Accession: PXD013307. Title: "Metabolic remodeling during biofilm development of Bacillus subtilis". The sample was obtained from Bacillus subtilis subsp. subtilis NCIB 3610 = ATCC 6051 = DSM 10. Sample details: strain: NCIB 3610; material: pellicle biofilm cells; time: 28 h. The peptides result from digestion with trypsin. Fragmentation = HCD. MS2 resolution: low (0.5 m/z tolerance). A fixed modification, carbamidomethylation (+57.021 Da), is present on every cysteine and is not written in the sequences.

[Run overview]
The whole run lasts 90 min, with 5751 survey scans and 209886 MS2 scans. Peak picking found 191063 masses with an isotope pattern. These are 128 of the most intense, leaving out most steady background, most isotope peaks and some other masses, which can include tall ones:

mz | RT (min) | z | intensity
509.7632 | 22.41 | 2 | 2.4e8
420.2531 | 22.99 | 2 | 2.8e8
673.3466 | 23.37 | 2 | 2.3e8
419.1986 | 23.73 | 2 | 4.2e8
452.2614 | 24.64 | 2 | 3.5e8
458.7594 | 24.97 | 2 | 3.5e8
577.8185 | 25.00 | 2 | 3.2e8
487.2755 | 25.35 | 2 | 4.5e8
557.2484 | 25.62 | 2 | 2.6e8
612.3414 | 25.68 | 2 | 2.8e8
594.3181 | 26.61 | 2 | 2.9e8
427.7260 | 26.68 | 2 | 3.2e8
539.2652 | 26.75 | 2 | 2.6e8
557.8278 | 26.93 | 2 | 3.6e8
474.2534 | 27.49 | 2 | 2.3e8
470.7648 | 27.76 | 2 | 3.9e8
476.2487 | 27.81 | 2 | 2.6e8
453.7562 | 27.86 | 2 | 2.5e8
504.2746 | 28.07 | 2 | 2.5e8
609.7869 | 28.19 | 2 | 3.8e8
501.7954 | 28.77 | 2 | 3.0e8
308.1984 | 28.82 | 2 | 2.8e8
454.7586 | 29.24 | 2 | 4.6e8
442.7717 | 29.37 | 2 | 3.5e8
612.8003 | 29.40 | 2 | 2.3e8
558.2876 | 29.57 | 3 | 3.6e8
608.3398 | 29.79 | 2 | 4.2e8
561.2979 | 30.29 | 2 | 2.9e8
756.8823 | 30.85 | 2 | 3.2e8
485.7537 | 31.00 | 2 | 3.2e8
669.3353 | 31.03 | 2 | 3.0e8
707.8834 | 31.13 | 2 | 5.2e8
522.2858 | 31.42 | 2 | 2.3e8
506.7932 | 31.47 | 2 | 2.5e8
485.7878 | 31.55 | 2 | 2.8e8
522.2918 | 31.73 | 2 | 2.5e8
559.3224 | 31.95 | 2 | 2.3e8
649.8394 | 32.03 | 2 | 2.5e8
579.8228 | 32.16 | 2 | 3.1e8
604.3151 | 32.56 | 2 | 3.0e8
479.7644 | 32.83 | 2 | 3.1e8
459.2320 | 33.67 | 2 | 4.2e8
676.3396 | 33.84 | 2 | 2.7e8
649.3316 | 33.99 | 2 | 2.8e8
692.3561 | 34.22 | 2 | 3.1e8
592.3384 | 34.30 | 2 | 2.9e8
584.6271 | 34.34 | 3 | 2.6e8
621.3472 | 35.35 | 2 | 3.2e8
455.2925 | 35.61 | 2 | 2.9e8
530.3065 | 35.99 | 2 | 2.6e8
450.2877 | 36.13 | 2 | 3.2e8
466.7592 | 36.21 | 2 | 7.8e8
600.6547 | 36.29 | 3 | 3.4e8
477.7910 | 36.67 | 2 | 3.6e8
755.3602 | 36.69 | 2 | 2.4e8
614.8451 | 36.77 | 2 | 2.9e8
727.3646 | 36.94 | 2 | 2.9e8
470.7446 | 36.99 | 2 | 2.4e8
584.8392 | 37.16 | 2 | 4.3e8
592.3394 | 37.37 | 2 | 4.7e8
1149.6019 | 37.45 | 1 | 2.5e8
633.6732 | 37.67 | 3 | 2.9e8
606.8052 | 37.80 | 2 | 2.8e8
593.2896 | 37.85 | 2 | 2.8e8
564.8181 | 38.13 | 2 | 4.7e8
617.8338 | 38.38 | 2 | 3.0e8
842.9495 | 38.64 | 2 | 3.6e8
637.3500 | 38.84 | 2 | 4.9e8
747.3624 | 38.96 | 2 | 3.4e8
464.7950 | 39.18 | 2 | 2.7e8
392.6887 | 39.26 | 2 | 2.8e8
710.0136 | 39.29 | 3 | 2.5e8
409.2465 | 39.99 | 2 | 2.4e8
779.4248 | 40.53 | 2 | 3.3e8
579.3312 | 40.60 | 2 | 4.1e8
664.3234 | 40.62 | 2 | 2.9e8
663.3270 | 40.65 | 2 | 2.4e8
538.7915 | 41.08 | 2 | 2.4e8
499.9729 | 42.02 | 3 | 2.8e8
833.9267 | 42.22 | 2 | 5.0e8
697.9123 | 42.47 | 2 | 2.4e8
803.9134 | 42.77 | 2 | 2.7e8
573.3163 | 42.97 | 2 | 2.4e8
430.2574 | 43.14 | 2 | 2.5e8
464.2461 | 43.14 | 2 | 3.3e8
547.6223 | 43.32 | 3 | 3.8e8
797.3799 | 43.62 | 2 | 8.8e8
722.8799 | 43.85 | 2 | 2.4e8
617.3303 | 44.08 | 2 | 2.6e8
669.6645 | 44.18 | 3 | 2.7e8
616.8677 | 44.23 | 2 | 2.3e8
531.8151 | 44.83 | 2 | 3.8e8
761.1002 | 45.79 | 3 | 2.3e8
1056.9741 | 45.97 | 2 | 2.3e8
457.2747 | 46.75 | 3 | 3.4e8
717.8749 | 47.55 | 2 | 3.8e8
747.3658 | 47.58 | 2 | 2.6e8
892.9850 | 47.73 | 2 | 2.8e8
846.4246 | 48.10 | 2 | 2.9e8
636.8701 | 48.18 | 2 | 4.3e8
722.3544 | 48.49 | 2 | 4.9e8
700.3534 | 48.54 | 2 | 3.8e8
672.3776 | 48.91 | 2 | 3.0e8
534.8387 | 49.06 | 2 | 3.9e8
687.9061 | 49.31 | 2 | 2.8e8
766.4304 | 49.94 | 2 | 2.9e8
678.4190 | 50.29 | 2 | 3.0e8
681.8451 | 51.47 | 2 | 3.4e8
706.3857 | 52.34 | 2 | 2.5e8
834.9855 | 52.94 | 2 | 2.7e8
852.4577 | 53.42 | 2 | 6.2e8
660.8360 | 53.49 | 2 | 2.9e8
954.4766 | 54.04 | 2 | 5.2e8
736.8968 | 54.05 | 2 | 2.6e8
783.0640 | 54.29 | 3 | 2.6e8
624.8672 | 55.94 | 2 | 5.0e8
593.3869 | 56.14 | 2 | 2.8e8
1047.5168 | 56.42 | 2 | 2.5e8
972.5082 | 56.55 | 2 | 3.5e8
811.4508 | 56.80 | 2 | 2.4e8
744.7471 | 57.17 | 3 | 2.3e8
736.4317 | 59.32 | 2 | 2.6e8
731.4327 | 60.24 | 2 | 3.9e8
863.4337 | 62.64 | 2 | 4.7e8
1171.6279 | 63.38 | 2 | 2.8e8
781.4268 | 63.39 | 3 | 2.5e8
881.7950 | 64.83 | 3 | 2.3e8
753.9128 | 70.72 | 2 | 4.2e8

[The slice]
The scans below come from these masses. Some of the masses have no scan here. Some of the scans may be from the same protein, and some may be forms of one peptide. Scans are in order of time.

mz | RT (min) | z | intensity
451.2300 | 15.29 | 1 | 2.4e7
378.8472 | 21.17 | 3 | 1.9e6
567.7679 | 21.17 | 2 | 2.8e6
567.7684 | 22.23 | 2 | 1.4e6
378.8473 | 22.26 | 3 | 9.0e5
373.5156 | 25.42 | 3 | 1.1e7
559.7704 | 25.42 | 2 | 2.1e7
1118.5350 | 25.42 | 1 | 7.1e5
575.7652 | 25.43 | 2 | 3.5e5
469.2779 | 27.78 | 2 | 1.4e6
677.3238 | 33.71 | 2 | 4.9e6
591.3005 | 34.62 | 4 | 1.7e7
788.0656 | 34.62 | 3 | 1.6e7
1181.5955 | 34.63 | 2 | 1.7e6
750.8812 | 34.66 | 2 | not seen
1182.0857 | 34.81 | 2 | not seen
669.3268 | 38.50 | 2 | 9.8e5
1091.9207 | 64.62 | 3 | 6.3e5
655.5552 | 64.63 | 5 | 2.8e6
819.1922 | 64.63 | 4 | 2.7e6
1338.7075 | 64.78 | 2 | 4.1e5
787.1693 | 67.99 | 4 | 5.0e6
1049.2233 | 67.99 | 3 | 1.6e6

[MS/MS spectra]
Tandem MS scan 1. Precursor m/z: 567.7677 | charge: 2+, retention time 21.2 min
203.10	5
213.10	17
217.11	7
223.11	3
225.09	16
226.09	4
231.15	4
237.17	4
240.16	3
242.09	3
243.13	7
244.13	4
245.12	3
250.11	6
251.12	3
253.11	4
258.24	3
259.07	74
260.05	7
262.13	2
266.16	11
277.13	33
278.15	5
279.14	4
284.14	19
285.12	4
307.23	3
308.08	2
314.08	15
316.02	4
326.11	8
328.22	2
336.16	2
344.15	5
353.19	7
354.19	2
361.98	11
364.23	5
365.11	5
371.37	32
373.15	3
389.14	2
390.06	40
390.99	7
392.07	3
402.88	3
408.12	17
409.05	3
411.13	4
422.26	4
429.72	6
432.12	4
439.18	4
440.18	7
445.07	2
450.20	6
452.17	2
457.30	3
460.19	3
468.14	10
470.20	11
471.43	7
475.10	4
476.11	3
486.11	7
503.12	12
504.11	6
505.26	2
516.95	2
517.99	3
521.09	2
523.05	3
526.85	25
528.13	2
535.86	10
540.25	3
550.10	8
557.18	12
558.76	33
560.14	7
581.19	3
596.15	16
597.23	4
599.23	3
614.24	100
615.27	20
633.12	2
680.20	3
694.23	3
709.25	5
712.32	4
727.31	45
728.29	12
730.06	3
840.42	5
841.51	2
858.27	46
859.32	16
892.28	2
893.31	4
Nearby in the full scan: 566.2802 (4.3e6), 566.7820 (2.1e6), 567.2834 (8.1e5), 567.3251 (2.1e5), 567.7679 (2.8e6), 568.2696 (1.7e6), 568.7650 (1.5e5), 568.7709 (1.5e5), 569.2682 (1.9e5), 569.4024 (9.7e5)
Best candidate: EM[Oxidation]MLGSVSHK, probability 0.99
From: Universal stress protein YxiE (yxiE, P42297)
Peak identities:
b2-H2O: 259.07
y2-H2O: 266.16
b2: 277.13
y2: 284.14
y3: 371.37
b3-H2O: 390.06
b3-H2O M+1: 390.99
b3: 408.12
b3 M+1: 409.05
y4: 470.20
b4-H2O: 503.12
b4: 521.09
y5: 557.18
prec-H2O^2+: 558.76
b5-H2O: 560.14
y6-H2O: 596.15
y6: 614.24
y6 M+1: 615.27
y7: 727.31
y7 M+1: 728.29
y8: 858.27
y8 M+1: 859.32

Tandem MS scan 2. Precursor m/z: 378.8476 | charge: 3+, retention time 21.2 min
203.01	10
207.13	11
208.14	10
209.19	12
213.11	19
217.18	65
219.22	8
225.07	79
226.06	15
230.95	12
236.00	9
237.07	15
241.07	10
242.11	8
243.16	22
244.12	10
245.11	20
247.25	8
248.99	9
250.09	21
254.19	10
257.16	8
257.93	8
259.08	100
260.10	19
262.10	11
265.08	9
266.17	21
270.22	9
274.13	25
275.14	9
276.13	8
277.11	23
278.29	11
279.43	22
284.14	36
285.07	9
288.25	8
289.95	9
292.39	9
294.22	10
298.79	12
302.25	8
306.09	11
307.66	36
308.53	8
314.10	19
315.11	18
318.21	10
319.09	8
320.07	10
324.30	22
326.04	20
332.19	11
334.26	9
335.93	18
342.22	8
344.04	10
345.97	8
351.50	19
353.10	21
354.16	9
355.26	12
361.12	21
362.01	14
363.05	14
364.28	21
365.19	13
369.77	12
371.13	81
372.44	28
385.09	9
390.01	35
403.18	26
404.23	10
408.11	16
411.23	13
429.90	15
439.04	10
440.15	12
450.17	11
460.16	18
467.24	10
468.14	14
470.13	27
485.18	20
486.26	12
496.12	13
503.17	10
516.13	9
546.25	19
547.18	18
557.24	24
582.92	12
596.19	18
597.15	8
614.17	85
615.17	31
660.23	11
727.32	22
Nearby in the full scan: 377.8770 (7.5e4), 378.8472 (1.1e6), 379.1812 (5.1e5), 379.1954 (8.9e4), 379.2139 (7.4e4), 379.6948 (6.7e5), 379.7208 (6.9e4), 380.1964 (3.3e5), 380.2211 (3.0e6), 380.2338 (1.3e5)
The same neutral mass as scan 1, in a different charge state and at about the same time. Recurring here: that scan's b2, b3, y2, y3, y4, y5, y6 and y7.
Best candidate: EM[Oxidation]MLGSVSHK, probability 0.98
From: Universal stress protein YxiE (yxiE, P42297)
Peak identities:
a2: 248.99
b2: 277.11
y2: 284.14
y6^2+: 307.66
y7^2+: 364.28
y3: 371.13
b3-H2O: 390.01
b3: 408.11
y8^2+: 429.90
y4: 470.13
y9^2+ or b4-H2O: 503.17
y5: 557.24
y6: 614.17
y6 M+1: 615.17
y7: 727.32

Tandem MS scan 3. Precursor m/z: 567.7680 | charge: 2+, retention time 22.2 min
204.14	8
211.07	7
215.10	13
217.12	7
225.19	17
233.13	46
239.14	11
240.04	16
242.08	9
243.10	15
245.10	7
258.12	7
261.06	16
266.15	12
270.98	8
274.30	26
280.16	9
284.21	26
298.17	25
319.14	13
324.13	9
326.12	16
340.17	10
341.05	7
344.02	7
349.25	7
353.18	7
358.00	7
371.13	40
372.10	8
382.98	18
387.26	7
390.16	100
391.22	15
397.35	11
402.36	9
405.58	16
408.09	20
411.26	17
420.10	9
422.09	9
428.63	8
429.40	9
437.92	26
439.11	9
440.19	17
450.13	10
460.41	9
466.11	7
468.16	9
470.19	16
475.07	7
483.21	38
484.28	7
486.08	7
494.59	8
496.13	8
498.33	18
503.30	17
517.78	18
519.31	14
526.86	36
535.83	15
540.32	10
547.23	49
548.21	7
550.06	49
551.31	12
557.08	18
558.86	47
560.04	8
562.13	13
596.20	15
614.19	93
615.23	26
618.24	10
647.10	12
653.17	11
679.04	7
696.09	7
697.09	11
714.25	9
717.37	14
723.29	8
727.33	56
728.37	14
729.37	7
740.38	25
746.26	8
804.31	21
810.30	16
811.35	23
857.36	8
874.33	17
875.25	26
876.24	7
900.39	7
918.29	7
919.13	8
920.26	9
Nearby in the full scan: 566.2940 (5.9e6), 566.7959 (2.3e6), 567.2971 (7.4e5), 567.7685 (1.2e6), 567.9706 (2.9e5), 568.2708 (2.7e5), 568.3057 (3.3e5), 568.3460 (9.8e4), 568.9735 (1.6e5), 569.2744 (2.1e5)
The same neutral mass as scan 2, in a different charge state. A modification may sit on another residue here, which would move the fragments between the two sites. Recurring here: scan 2's b3, y2, y3, y4, y6 and y7.
Best candidate: EMM[Oxidation]LGSVSHK, probability 0.99
From: Universal stress protein YxiE (yxiE, P42297)
Peak identities:
a2: 233.13
b2-H2O: 243.10
b2: 261.06
y2: 284.21
y3-H2O: 353.18
y3: 371.13
y3 M+1: 372.10
b3: 408.09
y4: 470.19
prec-H2O^2+: 558.86
y6: 614.19
y6 M+1: 615.23
y7: 727.33
y7 M+1: 728.37
b7-H2O: 746.26
y8-NH3: 857.36
y8: 874.33

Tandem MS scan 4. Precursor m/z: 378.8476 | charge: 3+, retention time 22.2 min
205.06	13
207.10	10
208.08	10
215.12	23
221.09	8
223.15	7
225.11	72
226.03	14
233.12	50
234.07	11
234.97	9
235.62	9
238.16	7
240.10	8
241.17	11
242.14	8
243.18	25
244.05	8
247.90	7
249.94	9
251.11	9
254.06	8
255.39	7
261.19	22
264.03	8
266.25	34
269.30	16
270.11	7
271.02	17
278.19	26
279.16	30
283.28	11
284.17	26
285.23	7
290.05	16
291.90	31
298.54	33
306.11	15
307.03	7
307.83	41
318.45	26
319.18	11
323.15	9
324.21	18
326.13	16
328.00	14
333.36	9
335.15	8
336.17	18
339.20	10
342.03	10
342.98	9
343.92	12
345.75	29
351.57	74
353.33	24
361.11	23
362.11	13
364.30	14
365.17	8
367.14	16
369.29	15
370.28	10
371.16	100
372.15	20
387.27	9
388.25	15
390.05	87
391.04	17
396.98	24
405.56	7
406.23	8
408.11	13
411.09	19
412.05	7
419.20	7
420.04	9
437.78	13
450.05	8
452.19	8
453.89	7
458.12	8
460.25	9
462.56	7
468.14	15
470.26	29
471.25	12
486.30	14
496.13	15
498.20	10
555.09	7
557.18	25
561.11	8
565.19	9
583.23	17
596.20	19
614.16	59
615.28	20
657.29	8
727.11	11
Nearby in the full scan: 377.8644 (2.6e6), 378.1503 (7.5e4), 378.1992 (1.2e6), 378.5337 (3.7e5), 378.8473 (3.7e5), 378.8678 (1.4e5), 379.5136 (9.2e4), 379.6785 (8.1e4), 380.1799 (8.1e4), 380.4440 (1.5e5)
The same precursor as scan 2. A modification may sit on another residue here, which would move the fragments between the two sites. The peaks in common include scan 2's b3, y2, y3, y4, y5, y6, y6^2+ and y7^2+.
Best candidate: EMM[Oxidation]LGSVSHK, probability 0.98
From: Universal stress protein YxiE (yxiE, P42297)
Peak identities:
a2: 233.12
b2 or b4^2+: 261.19
y2-H2O: 266.25
y5^2+: 279.16
y2: 284.17
y6^2+: 307.83
b6^2+: 333.36
y7^2+: 364.30
y3: 371.16
y3 M+1: 372.15
b3-H2O: 390.05
b3-H2O M+1: 391.04
b3: 408.11
y8^2+: 437.78
y4-H2O: 452.19
y4: 470.26
y4 M+1: 471.25
y5: 557.18
y6: 614.16
y6 M+1: 615.28

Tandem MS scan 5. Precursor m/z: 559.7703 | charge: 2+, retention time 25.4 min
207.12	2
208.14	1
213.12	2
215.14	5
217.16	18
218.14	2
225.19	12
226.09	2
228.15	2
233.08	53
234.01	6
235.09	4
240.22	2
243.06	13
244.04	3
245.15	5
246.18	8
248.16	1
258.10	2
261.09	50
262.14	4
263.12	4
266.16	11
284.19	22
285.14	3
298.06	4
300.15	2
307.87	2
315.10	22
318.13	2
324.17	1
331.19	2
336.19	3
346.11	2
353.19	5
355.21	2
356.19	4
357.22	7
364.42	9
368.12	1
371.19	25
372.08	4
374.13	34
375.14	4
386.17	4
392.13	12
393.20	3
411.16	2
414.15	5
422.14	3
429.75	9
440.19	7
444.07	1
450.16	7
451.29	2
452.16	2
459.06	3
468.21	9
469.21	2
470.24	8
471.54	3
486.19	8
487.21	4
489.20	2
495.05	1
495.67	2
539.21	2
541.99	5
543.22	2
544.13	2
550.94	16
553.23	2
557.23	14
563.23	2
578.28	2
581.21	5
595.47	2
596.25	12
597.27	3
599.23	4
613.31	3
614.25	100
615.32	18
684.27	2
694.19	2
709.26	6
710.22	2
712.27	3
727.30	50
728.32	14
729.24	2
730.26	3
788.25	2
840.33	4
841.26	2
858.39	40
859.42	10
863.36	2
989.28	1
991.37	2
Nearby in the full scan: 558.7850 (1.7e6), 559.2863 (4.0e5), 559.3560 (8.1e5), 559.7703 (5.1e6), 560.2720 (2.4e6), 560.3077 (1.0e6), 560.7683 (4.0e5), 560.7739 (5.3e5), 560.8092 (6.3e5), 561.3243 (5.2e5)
Compared with scan 1, this peptide measures about 15.99 Da lighter. The peaks in common include scan 1's y2, y3, y4, y5, y6, y7 and y8. Shifted by that mass: that scan's b2 to 261.09, b3 to 392.13.
Best candidate: EMMLGSVSHK, probability 0.99
From: Universal stress protein YxiE (yxiE, P42297)
Peak identities:
a2: 233.08
b2-H2O: 243.06
b2: 261.09
y2-H2O: 266.16
y2: 284.19
y3-H2O: 353.19
y7^2+: 364.42
y3: 371.19
y3 M+1: 372.08
b3-H2O: 374.13
b3-H2O M+1: 375.14
b3: 392.13
b3 M+1: 393.20
y8^2+: 429.75
y4: 470.24
y9-H2O^2+: 486.19
y5-H2O: 539.21
b5-H2O: 544.13
prec-H2O^2+: 550.94
y5: 557.23
y6-H2O: 596.25
y6: 614.25
y6 M+1: 615.32
y7: 727.30
y7 M+1: 728.32
b7-H2O: 730.26
y8-H2O: 840.33
y8-H2O M+1: 841.26
y8: 858.39
y8 M+1: 859.42

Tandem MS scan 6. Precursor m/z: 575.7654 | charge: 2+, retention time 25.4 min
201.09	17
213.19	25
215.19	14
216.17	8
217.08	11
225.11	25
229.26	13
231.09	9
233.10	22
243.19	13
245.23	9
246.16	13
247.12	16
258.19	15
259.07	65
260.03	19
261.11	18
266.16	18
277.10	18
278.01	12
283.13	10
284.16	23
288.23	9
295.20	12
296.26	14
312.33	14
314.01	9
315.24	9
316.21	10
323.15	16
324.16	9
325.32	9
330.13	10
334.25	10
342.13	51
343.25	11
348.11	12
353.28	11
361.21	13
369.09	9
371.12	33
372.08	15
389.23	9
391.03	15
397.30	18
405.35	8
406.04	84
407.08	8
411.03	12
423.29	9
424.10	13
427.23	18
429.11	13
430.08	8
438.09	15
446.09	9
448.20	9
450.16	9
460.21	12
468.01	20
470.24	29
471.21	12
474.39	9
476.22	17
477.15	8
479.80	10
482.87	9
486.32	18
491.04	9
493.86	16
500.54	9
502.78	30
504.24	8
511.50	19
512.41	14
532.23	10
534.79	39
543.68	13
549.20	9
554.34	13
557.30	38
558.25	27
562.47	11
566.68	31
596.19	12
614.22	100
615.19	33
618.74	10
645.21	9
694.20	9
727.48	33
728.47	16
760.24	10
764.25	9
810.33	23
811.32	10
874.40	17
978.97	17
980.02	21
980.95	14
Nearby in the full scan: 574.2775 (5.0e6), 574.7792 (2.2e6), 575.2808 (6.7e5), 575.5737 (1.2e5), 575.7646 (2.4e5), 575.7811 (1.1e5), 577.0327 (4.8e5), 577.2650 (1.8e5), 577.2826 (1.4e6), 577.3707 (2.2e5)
Compared with scan 3, this peptide measures about 15.99 Da heavier. Recurring here: that scan's y2, y3, y4, y6, y7 and y8. Moved by the same mass: that scan's b2 to 277.10, b3 to 424.10.
Best candidate: EM[Oxidation]M[Oxidation]LGSVSHK, probability 0.99
From: Universal stress protein YxiE (yxiE, P42297)
Peak identities:
b2-H2O: 259.07
y2-H2O: 266.16
b2: 277.10
y2: 284.16
y3: 371.12
b3-H2O: 406.04
b3-H2O M+1: 407.08
b3: 424.10
y4: 470.24
y4 M+1: 471.21
b9^2+: 502.78
y5: 557.30
prec-H2O^2+: 566.68
y6: 614.22
y6 M+1: 615.19
y7: 727.48
y7 M+1: 728.47
y8: 874.40

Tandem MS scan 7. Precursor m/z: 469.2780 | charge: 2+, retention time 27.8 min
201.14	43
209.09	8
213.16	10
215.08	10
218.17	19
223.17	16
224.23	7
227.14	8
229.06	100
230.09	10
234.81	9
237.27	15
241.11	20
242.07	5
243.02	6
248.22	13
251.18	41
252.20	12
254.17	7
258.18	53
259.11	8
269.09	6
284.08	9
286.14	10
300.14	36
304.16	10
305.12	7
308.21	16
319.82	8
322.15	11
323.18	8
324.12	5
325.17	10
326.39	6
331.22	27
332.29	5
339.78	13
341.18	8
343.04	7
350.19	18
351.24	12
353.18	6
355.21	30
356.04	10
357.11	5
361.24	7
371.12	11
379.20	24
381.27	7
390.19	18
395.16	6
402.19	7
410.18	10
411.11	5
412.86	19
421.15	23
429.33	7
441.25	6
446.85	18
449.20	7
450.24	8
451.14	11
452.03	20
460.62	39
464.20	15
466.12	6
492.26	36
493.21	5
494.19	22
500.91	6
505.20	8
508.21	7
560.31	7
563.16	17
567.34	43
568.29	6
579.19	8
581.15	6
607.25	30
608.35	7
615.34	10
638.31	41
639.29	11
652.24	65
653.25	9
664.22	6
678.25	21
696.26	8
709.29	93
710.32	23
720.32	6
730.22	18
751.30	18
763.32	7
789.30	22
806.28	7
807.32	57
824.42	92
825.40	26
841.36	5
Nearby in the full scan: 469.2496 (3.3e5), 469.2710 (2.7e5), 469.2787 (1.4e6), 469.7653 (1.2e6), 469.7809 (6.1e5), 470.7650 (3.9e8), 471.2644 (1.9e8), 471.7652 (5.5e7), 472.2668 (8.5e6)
Best candidate: LDAAVHLAK, probability 0.99
From: Universal stress protein YxiE (yxiE, P42297)
Peak identities:
a2: 201.14
y2: 218.17
b2: 229.06
y4^2+: 234.81
b3: 300.14
y3: 331.22
b4-H2O: 353.18
y7^2+: 355.21
b4: 371.12
y8^2+: 412.86
y4-H2O: 450.24
y5: 567.34
y5 M+1: 568.29
b6: 607.25
b6 M+1: 608.35
y6: 638.31
y6 M+1: 639.29
y7: 709.29
y7 M+1: 710.32
b7: 720.32
y8: 824.42
y8 M+1: 825.40

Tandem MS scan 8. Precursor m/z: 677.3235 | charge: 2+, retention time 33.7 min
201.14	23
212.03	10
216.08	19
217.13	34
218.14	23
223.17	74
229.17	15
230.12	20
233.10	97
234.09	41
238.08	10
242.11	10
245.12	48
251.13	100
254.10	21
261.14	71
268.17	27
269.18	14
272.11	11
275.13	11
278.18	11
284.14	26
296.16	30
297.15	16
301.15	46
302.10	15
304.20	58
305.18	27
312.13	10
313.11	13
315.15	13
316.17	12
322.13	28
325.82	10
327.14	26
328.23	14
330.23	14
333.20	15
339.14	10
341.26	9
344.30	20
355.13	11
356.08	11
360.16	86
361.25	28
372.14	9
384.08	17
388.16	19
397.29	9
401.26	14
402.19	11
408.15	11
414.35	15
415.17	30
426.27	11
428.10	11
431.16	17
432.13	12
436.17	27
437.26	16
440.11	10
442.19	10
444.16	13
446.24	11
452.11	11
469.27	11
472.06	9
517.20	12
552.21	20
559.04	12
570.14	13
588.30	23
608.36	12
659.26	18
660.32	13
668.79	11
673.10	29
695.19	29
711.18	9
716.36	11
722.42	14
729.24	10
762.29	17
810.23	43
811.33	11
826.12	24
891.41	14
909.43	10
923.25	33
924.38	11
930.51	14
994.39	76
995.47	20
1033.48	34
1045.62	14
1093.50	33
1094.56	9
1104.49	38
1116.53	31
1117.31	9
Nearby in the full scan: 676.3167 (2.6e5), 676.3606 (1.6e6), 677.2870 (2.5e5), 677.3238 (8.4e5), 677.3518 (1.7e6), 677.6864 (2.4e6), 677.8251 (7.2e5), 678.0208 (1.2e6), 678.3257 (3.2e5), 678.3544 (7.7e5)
Best candidate: M[Oxidation]LVAIDGSDMSAK, probability 0.99
From: Universal stress protein YxiE (yxiE, P42297)
Peak identities:
y2: 218.14
a2: 233.10
b2: 261.14
y3: 305.18
b3: 360.16
b3 M+1: 361.25
b4: 431.16
y4: 436.17
b6: 659.26
y7: 695.19
b7: 716.36
y8: 810.23
y8 M+1: 811.33
y9: 923.25
y9 M+1: 924.38
y10: 994.39
y10 M+1: 995.47
y11: 1093.50
y11 M+1: 1094.56

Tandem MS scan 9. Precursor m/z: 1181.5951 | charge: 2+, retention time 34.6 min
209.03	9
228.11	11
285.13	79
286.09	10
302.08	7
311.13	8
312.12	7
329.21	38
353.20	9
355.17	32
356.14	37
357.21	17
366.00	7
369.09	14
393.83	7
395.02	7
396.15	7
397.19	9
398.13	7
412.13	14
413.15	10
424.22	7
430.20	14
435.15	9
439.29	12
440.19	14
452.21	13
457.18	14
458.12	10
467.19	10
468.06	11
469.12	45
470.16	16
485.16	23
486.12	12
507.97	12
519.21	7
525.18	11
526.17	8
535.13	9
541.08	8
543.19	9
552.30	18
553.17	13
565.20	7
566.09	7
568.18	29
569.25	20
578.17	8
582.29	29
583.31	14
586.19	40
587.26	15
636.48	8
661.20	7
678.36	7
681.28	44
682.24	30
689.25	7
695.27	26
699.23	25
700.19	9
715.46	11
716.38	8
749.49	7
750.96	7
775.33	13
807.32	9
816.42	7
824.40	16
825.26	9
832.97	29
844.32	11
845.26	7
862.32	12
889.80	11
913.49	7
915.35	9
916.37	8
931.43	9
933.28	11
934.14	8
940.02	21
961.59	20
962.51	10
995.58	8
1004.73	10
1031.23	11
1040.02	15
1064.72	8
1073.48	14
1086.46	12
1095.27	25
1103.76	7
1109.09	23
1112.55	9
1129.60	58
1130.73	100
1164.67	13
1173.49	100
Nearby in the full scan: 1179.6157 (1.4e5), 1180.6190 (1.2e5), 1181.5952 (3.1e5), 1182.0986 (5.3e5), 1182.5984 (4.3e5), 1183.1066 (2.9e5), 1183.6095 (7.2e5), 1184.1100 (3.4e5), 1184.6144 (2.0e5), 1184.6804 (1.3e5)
Best candidate: GVQAETIYANGEPAHEILNHAK, probability 0.99
From: Universal stress protein YxiE (yxiE, P42297)
Peak identities:
b3: 285.13
y3: 355.17
b4: 356.14
y4-NH3: 452.21
a5: 457.18
b5-H2O: 467.19
b5-NH3: 468.06
y4: 469.12
y4 M+1: 470.16
b5: 485.16
y5-NH3: 565.20
b6-H2O: 568.18
y5: 582.29
y5 M+1: 583.31
b6: 586.19
b6 M+1: 587.26
y6-NH3: 678.36
b7-H2O: 681.28
y6: 695.27
b7: 699.23
b7 M+1: 700.19
y13^2+: 715.46
y14^2+: 750.96
y7: 824.40
y7 M+1: 825.26
b8-H2O: 844.32
b8: 862.32
b9-H2O: 915.35
b9: 933.28
b9 M+1: 934.14
y8: 961.59
y8 M+1: 962.51
b11-H2O: 1086.46
y10-NH3: 1112.55
y10: 1129.60
prec-NH3^2+: 1173.49

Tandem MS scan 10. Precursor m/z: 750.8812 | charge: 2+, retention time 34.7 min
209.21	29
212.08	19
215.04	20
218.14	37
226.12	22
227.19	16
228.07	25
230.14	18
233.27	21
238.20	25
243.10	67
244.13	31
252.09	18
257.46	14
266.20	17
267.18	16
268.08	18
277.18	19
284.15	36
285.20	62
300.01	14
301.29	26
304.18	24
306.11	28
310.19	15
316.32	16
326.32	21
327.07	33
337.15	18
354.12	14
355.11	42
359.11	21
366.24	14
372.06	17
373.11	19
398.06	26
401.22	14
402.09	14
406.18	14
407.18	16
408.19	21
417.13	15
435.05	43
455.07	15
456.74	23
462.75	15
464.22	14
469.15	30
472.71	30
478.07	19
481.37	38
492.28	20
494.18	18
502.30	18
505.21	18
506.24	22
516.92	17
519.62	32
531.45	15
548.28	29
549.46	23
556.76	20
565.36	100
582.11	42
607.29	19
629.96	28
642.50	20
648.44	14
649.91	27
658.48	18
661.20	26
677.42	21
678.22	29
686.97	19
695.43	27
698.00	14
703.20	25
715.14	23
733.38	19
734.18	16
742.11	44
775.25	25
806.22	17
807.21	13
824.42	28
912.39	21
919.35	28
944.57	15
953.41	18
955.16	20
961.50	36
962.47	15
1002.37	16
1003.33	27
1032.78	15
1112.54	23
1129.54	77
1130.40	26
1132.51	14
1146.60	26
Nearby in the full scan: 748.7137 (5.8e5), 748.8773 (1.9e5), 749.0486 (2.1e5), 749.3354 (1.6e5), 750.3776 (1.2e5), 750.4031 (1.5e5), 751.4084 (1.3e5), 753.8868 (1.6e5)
Against scan 9, the neutral mass is about 861.43 Da lighter. Recurring here: scan 9's y3, y5, y6, y7, y8 and y10.
Best candidate: ANGEPAHEILNHAK, probability 0.99
From: Universal stress protein YxiE (yxiE, P42297)
Peak identities:
a3: 215.04
y2: 218.14
b3: 243.10
y3-H2O: 337.15
b4-H2O: 354.12
y3: 355.11
b4: 372.06
y4 or b5: 469.15
y8^2+: 481.37
y9^2+ or b10^2+: 516.92
y10^2+: 565.36
y5: 582.11
y11^2+: 629.96
y12^2+: 658.48
y6: 695.43
prec-H2O^2+: 742.11
b8: 806.22
y7: 824.42
b9: 919.35
y8: 961.50
y8 M+1: 962.47
y10-NH3: 1112.54
y10: 1129.54
y10 M+1: 1130.40

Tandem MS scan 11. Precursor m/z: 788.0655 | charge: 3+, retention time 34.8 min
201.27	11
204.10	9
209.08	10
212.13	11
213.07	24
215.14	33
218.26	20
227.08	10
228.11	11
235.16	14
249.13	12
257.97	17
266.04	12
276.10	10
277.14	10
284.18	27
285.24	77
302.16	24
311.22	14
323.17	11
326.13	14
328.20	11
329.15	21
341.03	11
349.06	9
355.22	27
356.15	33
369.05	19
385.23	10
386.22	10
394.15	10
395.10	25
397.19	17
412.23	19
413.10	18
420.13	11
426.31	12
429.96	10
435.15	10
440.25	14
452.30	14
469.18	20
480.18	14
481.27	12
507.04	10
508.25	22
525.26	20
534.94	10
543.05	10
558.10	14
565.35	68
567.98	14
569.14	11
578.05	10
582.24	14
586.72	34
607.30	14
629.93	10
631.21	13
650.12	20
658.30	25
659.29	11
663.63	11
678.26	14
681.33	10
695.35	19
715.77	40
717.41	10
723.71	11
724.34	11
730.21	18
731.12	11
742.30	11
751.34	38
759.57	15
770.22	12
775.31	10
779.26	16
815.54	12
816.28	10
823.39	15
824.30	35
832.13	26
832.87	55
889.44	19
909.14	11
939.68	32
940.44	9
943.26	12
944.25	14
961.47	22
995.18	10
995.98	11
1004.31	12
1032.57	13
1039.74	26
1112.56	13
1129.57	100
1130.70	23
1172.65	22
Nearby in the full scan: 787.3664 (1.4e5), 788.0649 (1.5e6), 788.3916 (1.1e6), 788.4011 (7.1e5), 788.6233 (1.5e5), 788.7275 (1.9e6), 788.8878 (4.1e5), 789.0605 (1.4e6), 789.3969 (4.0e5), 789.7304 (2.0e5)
The same neutral mass as scan 9, at another charge and at about the same time. Shared peaks include scan 9's y3, y4, y5, y6, y7, y8, y10 and y14^2+.
Best candidate: GVQAETIYANGEPAHEILNHAK, probability 0.99
From: Universal stress protein YxiE (yxiE, P42297)
Peak identities:
y2: 218.26
b3: 285.24
a4: 328.20
y3: 355.22
b4: 356.15
y4: 469.18
y5: 582.24
y11^2+: 629.93
y12^2+: 658.30
b7-H2O: 681.33
y6: 695.35
y13^2+ or b20^3+: 715.77
y14^2+: 751.34
y7: 824.30
y15^2+: 832.87
y17^2+: 939.68
y8: 961.47
y9: 1032.57
y19^2+: 1039.74
y10-NH3: 1112.56
y10: 1129.57
y10 M+1: 1130.70

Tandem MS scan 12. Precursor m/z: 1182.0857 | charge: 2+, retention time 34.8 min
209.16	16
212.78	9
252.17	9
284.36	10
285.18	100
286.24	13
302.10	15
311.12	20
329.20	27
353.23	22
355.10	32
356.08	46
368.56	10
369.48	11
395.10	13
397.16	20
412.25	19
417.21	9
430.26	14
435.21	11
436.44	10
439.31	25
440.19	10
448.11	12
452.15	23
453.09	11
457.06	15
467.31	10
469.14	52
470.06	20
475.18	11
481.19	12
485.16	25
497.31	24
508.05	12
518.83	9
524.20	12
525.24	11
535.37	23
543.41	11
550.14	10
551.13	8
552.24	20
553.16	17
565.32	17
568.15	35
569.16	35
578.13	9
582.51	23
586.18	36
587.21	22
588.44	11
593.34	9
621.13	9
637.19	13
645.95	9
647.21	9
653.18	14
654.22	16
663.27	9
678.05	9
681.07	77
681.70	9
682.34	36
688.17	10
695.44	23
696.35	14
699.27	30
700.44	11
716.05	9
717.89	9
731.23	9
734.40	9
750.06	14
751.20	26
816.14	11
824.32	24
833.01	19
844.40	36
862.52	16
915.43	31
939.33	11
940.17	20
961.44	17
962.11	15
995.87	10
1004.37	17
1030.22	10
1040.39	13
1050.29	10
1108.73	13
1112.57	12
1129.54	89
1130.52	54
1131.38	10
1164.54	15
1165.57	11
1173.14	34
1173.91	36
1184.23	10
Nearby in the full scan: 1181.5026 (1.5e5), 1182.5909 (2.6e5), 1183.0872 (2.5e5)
Relative to scan 9, the neutral mass is about 0.98 Da heavier. Shared peaks include that scan's b6, b7, y3, y4, y6, y7, y8 and y10.
Best candidate: GVQAETIYAN[Deamidated]GEPAHEILNHAK, probability 0.80
From: Universal stress protein YxiE (yxiE, P42297), if the peptide is right
Peak identities:
b3: 285.18
y3: 355.10
b4: 356.08
y4-NH3: 452.15
y4: 469.14
y4 M+1: 470.06
b5: 485.16
b6-H2O: 568.15
b6: 586.18
b7-NH3: 682.34
y6: 695.44
y6 M+1: 696.35
b7: 699.27
b7 M+1: 700.44
y7: 824.32
y15^2+: 833.01
b8-H2O: 844.40
b9-H2O: 915.43
y8: 961.44
y10: 1129.54
y10 M+1: 1130.52
prec-H2O^2+: 1173.14

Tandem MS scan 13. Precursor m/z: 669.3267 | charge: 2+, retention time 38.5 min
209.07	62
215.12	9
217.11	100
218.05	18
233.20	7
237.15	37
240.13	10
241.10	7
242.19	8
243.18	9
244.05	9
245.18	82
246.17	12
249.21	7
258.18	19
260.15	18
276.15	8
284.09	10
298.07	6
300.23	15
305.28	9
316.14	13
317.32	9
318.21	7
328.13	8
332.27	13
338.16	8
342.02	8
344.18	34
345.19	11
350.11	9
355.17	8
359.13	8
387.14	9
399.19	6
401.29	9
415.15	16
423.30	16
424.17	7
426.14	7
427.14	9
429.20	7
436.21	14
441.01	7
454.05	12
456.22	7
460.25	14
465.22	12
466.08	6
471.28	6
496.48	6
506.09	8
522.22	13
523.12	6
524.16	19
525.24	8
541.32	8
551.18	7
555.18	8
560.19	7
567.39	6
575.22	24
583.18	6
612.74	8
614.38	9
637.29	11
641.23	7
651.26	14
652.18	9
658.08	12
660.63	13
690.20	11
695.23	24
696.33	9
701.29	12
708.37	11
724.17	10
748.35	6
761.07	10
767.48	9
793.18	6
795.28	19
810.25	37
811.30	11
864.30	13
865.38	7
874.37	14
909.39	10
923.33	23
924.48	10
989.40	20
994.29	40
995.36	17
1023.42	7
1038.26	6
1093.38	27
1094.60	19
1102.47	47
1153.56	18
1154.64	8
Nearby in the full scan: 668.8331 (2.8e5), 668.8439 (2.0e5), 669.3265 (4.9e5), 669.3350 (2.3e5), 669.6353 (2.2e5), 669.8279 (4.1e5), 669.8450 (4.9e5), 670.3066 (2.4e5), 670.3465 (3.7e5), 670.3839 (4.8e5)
Compared with scan 8, the neutral mass is about 15.99 Da lighter. Shared peaks include that scan's y2, y4, y7, y8, y9, y10 and y11. Shifted by that mass: scan 8's b2 to 245.18, b3 to 344.18, b4 to 415.15.
Best candidate: MLVAIDGSDMSAK, probability 0.99
From: Universal stress protein YxiE (yxiE, P42297)
Peak identities:
a2: 217.11
y2: 218.05
b2: 245.18
a3: 316.14
b3: 344.18
a4: 387.14
b4: 415.15
y4: 436.21
y5: 551.18
y7: 695.23
y7 M+1: 696.33
y8-NH3: 793.18
y8: 810.25
y8 M+1: 811.30
a9: 874.37
y9: 923.33
y9 M+1: 924.48
y10: 994.29
y10 M+1: 995.36
y11: 1093.38
b11-H2O: 1102.47

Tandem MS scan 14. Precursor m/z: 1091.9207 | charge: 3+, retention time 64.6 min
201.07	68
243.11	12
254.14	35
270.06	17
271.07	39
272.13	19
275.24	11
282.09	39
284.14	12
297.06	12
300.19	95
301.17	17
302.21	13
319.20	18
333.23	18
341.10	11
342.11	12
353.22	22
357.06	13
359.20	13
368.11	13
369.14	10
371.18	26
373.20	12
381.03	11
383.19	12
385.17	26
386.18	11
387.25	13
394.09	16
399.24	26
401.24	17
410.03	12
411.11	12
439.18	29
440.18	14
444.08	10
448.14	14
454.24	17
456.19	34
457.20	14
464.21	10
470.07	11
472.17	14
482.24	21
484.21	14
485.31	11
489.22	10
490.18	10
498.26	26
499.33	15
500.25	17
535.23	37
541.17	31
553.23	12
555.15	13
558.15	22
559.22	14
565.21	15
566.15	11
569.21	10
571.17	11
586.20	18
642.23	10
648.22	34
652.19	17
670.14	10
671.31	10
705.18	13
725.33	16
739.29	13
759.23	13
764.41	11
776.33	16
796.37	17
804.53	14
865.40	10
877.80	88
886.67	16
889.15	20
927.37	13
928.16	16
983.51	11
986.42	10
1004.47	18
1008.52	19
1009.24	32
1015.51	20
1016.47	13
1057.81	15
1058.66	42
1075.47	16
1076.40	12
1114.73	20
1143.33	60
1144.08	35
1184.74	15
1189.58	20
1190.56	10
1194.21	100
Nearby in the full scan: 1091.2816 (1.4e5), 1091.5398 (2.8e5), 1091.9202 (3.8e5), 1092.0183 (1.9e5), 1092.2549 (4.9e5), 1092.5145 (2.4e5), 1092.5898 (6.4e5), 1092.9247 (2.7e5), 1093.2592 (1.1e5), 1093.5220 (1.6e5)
Best candidate: EAVVTTSSLTGIVYVPEHFIDEIRNEVKK, probability 0.99
From: Universal stress protein YxiE (yxiE, P42297)
Peak identities:
b2: 201.07
y2: 275.24
b3-H2O: 282.09
b3: 300.19
b4: 399.24
b5-H2O: 482.24
b5: 500.25
y14^2+: 877.80
y7 or b24^3+: 886.67
y16^2+: 1008.52
y8: 1015.51
y8 M+1: 1016.47
y18^2+: 1114.73
y19^2+: 1143.33

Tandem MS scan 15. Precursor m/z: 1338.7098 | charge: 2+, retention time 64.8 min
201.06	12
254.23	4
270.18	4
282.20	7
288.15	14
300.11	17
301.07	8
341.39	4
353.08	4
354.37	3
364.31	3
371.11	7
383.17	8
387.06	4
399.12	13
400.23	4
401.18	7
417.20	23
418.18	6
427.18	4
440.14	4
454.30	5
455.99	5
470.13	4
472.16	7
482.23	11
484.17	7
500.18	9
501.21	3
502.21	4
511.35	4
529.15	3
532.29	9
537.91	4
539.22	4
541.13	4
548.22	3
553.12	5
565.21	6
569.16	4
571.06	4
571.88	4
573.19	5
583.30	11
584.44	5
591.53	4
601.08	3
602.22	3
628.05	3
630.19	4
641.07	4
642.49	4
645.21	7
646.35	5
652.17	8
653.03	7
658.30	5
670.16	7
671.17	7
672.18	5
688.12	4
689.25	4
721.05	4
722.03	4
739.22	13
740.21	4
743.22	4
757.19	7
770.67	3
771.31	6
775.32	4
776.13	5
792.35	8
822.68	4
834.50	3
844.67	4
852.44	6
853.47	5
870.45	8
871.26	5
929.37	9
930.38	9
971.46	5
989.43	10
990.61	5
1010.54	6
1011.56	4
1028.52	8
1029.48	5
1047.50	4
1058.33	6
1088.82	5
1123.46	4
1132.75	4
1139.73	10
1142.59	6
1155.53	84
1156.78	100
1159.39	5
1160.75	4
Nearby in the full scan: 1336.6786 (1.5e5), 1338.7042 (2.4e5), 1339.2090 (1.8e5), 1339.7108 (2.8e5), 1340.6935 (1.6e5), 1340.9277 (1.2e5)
Best candidate: EAVVTTSSLTGIVYVPEHFIDEIR picked at isotope +1, probability 0.99
From: Universal stress protein YxiE (yxiE, P42297)
Peak identities:
b2: 201.06
y2-H2O: 270.18
y2: 288.15
b3: 300.11
b4: 399.12
y3: 417.20
y3 M+1: 418.18
b5-H2O: 482.23
b5: 500.18
b5 M+1: 501.21
y4: 532.29
b6-H2O: 583.30
b6-H2O M+1: 584.44
y6: 792.35
b9-H2O: 870.45
b9-H2O M+1: 871.26
y7: 929.37
b10-H2O: 971.46
b10: 989.43
b10 M+1: 990.61
b11-H2O: 1028.52
b11-H2O M+1: 1029.48
y9: 1155.53

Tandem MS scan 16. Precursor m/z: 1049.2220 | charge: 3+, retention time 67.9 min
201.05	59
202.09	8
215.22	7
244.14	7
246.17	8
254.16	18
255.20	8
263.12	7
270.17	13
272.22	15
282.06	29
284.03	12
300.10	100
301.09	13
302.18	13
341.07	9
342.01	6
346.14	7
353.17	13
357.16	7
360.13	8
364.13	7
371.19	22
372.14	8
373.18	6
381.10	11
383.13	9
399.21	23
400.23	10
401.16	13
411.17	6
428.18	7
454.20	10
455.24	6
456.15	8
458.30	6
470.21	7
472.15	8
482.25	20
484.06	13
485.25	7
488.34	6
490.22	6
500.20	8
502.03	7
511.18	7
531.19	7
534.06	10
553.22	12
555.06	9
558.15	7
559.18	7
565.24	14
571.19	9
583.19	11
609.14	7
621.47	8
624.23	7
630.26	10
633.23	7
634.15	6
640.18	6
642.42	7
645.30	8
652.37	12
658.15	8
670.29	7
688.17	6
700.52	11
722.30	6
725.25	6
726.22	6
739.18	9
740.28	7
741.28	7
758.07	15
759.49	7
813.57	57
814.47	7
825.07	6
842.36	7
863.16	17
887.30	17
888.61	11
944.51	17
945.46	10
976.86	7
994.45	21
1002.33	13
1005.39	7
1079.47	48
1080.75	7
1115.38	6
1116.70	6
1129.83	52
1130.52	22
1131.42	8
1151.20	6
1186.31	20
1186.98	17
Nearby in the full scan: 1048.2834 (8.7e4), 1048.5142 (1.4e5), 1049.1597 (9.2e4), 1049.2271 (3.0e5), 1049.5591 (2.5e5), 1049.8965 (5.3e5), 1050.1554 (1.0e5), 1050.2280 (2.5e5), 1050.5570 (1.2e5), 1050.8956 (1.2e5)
Relative to scan 14, the neutral mass is about 128.10 Da lighter. Recurring here: that scan's b2, b3, b4 and b5. Shifted by that mass, divided by the ion's charge: scan 14's y8 to 887.30 (y7 here), y14^2+ to 813.57 (y13^2+ here), y16^2+ to 944.51 (y15^2+ here), y19^2+ to 1079.47 (y18^2+ here).
Best candidate: EAVVTTSSLTGIVYVPEHFIDEIRNEVK, probability 0.99
From: Universal stress protein YxiE (yxiE, P42297)
Peak identities:
b2: 201.05
y2: 246.17
b3-H2O: 282.06
b3: 300.10
y3-H2O: 357.16
b4-H2O: 381.10
b4: 399.21
y4-NH3 or a5: 472.15
b5-H2O: 482.25
b5: 500.20
b6-H2O: 583.19
y5: 645.30
b7-H2O: 670.29
b7: 688.17
y13^2+: 813.57
y14^2+: 863.16
y7: 887.30
y15^2+: 944.51
y8: 1002.33
y18^2+: 1079.47
y9: 1115.38
b21^2+: 1130.52
y20^2+: 1186.31

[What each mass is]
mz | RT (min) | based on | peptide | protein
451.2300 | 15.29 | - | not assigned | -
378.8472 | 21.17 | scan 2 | EM[Oxidation]MLGSVSHK | yxiE
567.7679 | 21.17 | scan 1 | EM[Oxidation]MLGSVSHK | yxiE
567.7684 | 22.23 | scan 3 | EMM[Oxidation]LGSVSHK | yxiE
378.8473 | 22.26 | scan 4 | EMM[Oxidation]LGSVSHK | yxiE
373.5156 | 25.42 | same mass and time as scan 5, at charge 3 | EMMLGSVSHK | yxiE
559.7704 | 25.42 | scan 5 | EMMLGSVSHK | yxiE
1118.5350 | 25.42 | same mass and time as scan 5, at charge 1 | EMMLGSVSHK | yxiE
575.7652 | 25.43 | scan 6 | EM[Oxidation]M[Oxidation]LGSVSHK | yxiE
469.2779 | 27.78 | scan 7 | LDAAVHLAK | yxiE
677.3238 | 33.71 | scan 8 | M[Oxidation]LVAIDGSDMSAK | yxiE
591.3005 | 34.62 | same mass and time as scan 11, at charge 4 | GVQAETIYANGEPAHEILNHAK | yxiE
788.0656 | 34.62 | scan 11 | GVQAETIYANGEPAHEILNHAK | yxiE
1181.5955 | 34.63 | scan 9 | GVQAETIYANGEPAHEILNHAK | yxiE
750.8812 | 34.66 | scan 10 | ANGEPAHEILNHAK | yxiE
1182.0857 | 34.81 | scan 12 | GVQAETIYAN[Deamidated]GEPAHEILNHAK (uncertain) | yxiE, if the peptide is right
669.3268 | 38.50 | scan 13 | MLVAIDGSDMSAK | yxiE
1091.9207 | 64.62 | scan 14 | EAVVTTSSLTGIVYVPEHFIDEIRNEVKK | yxiE
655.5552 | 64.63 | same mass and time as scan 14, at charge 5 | EAVVTTSSLTGIVYVPEHFIDEIRNEVKK | yxiE
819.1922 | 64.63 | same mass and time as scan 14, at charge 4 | EAVVTTSSLTGIVYVPEHFIDEIRNEVKK | yxiE
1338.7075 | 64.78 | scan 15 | EAVVTTSSLTGIVYVPEHFIDEIR picked at isotope +1 | yxiE
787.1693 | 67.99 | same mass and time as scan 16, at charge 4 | EAVVTTSSLTGIVYVPEHFIDEIRNEVK | yxiE
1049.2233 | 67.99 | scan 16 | EAVVTTSSLTGIVYVPEHFIDEIRNEVK | yxiE

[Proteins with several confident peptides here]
- Scans 1, 2, 3, 4, 5, 6, 7, 8, 9, 10, 11, 13, 14, 15 and 16: 8 peptides of Universal stress protein YxiE (yxiE, P42297). These scans cover residues 5-17, 19-27, 41-69, 86-107 and 126-135 of its 148 residues. Scan 12 may belong here too.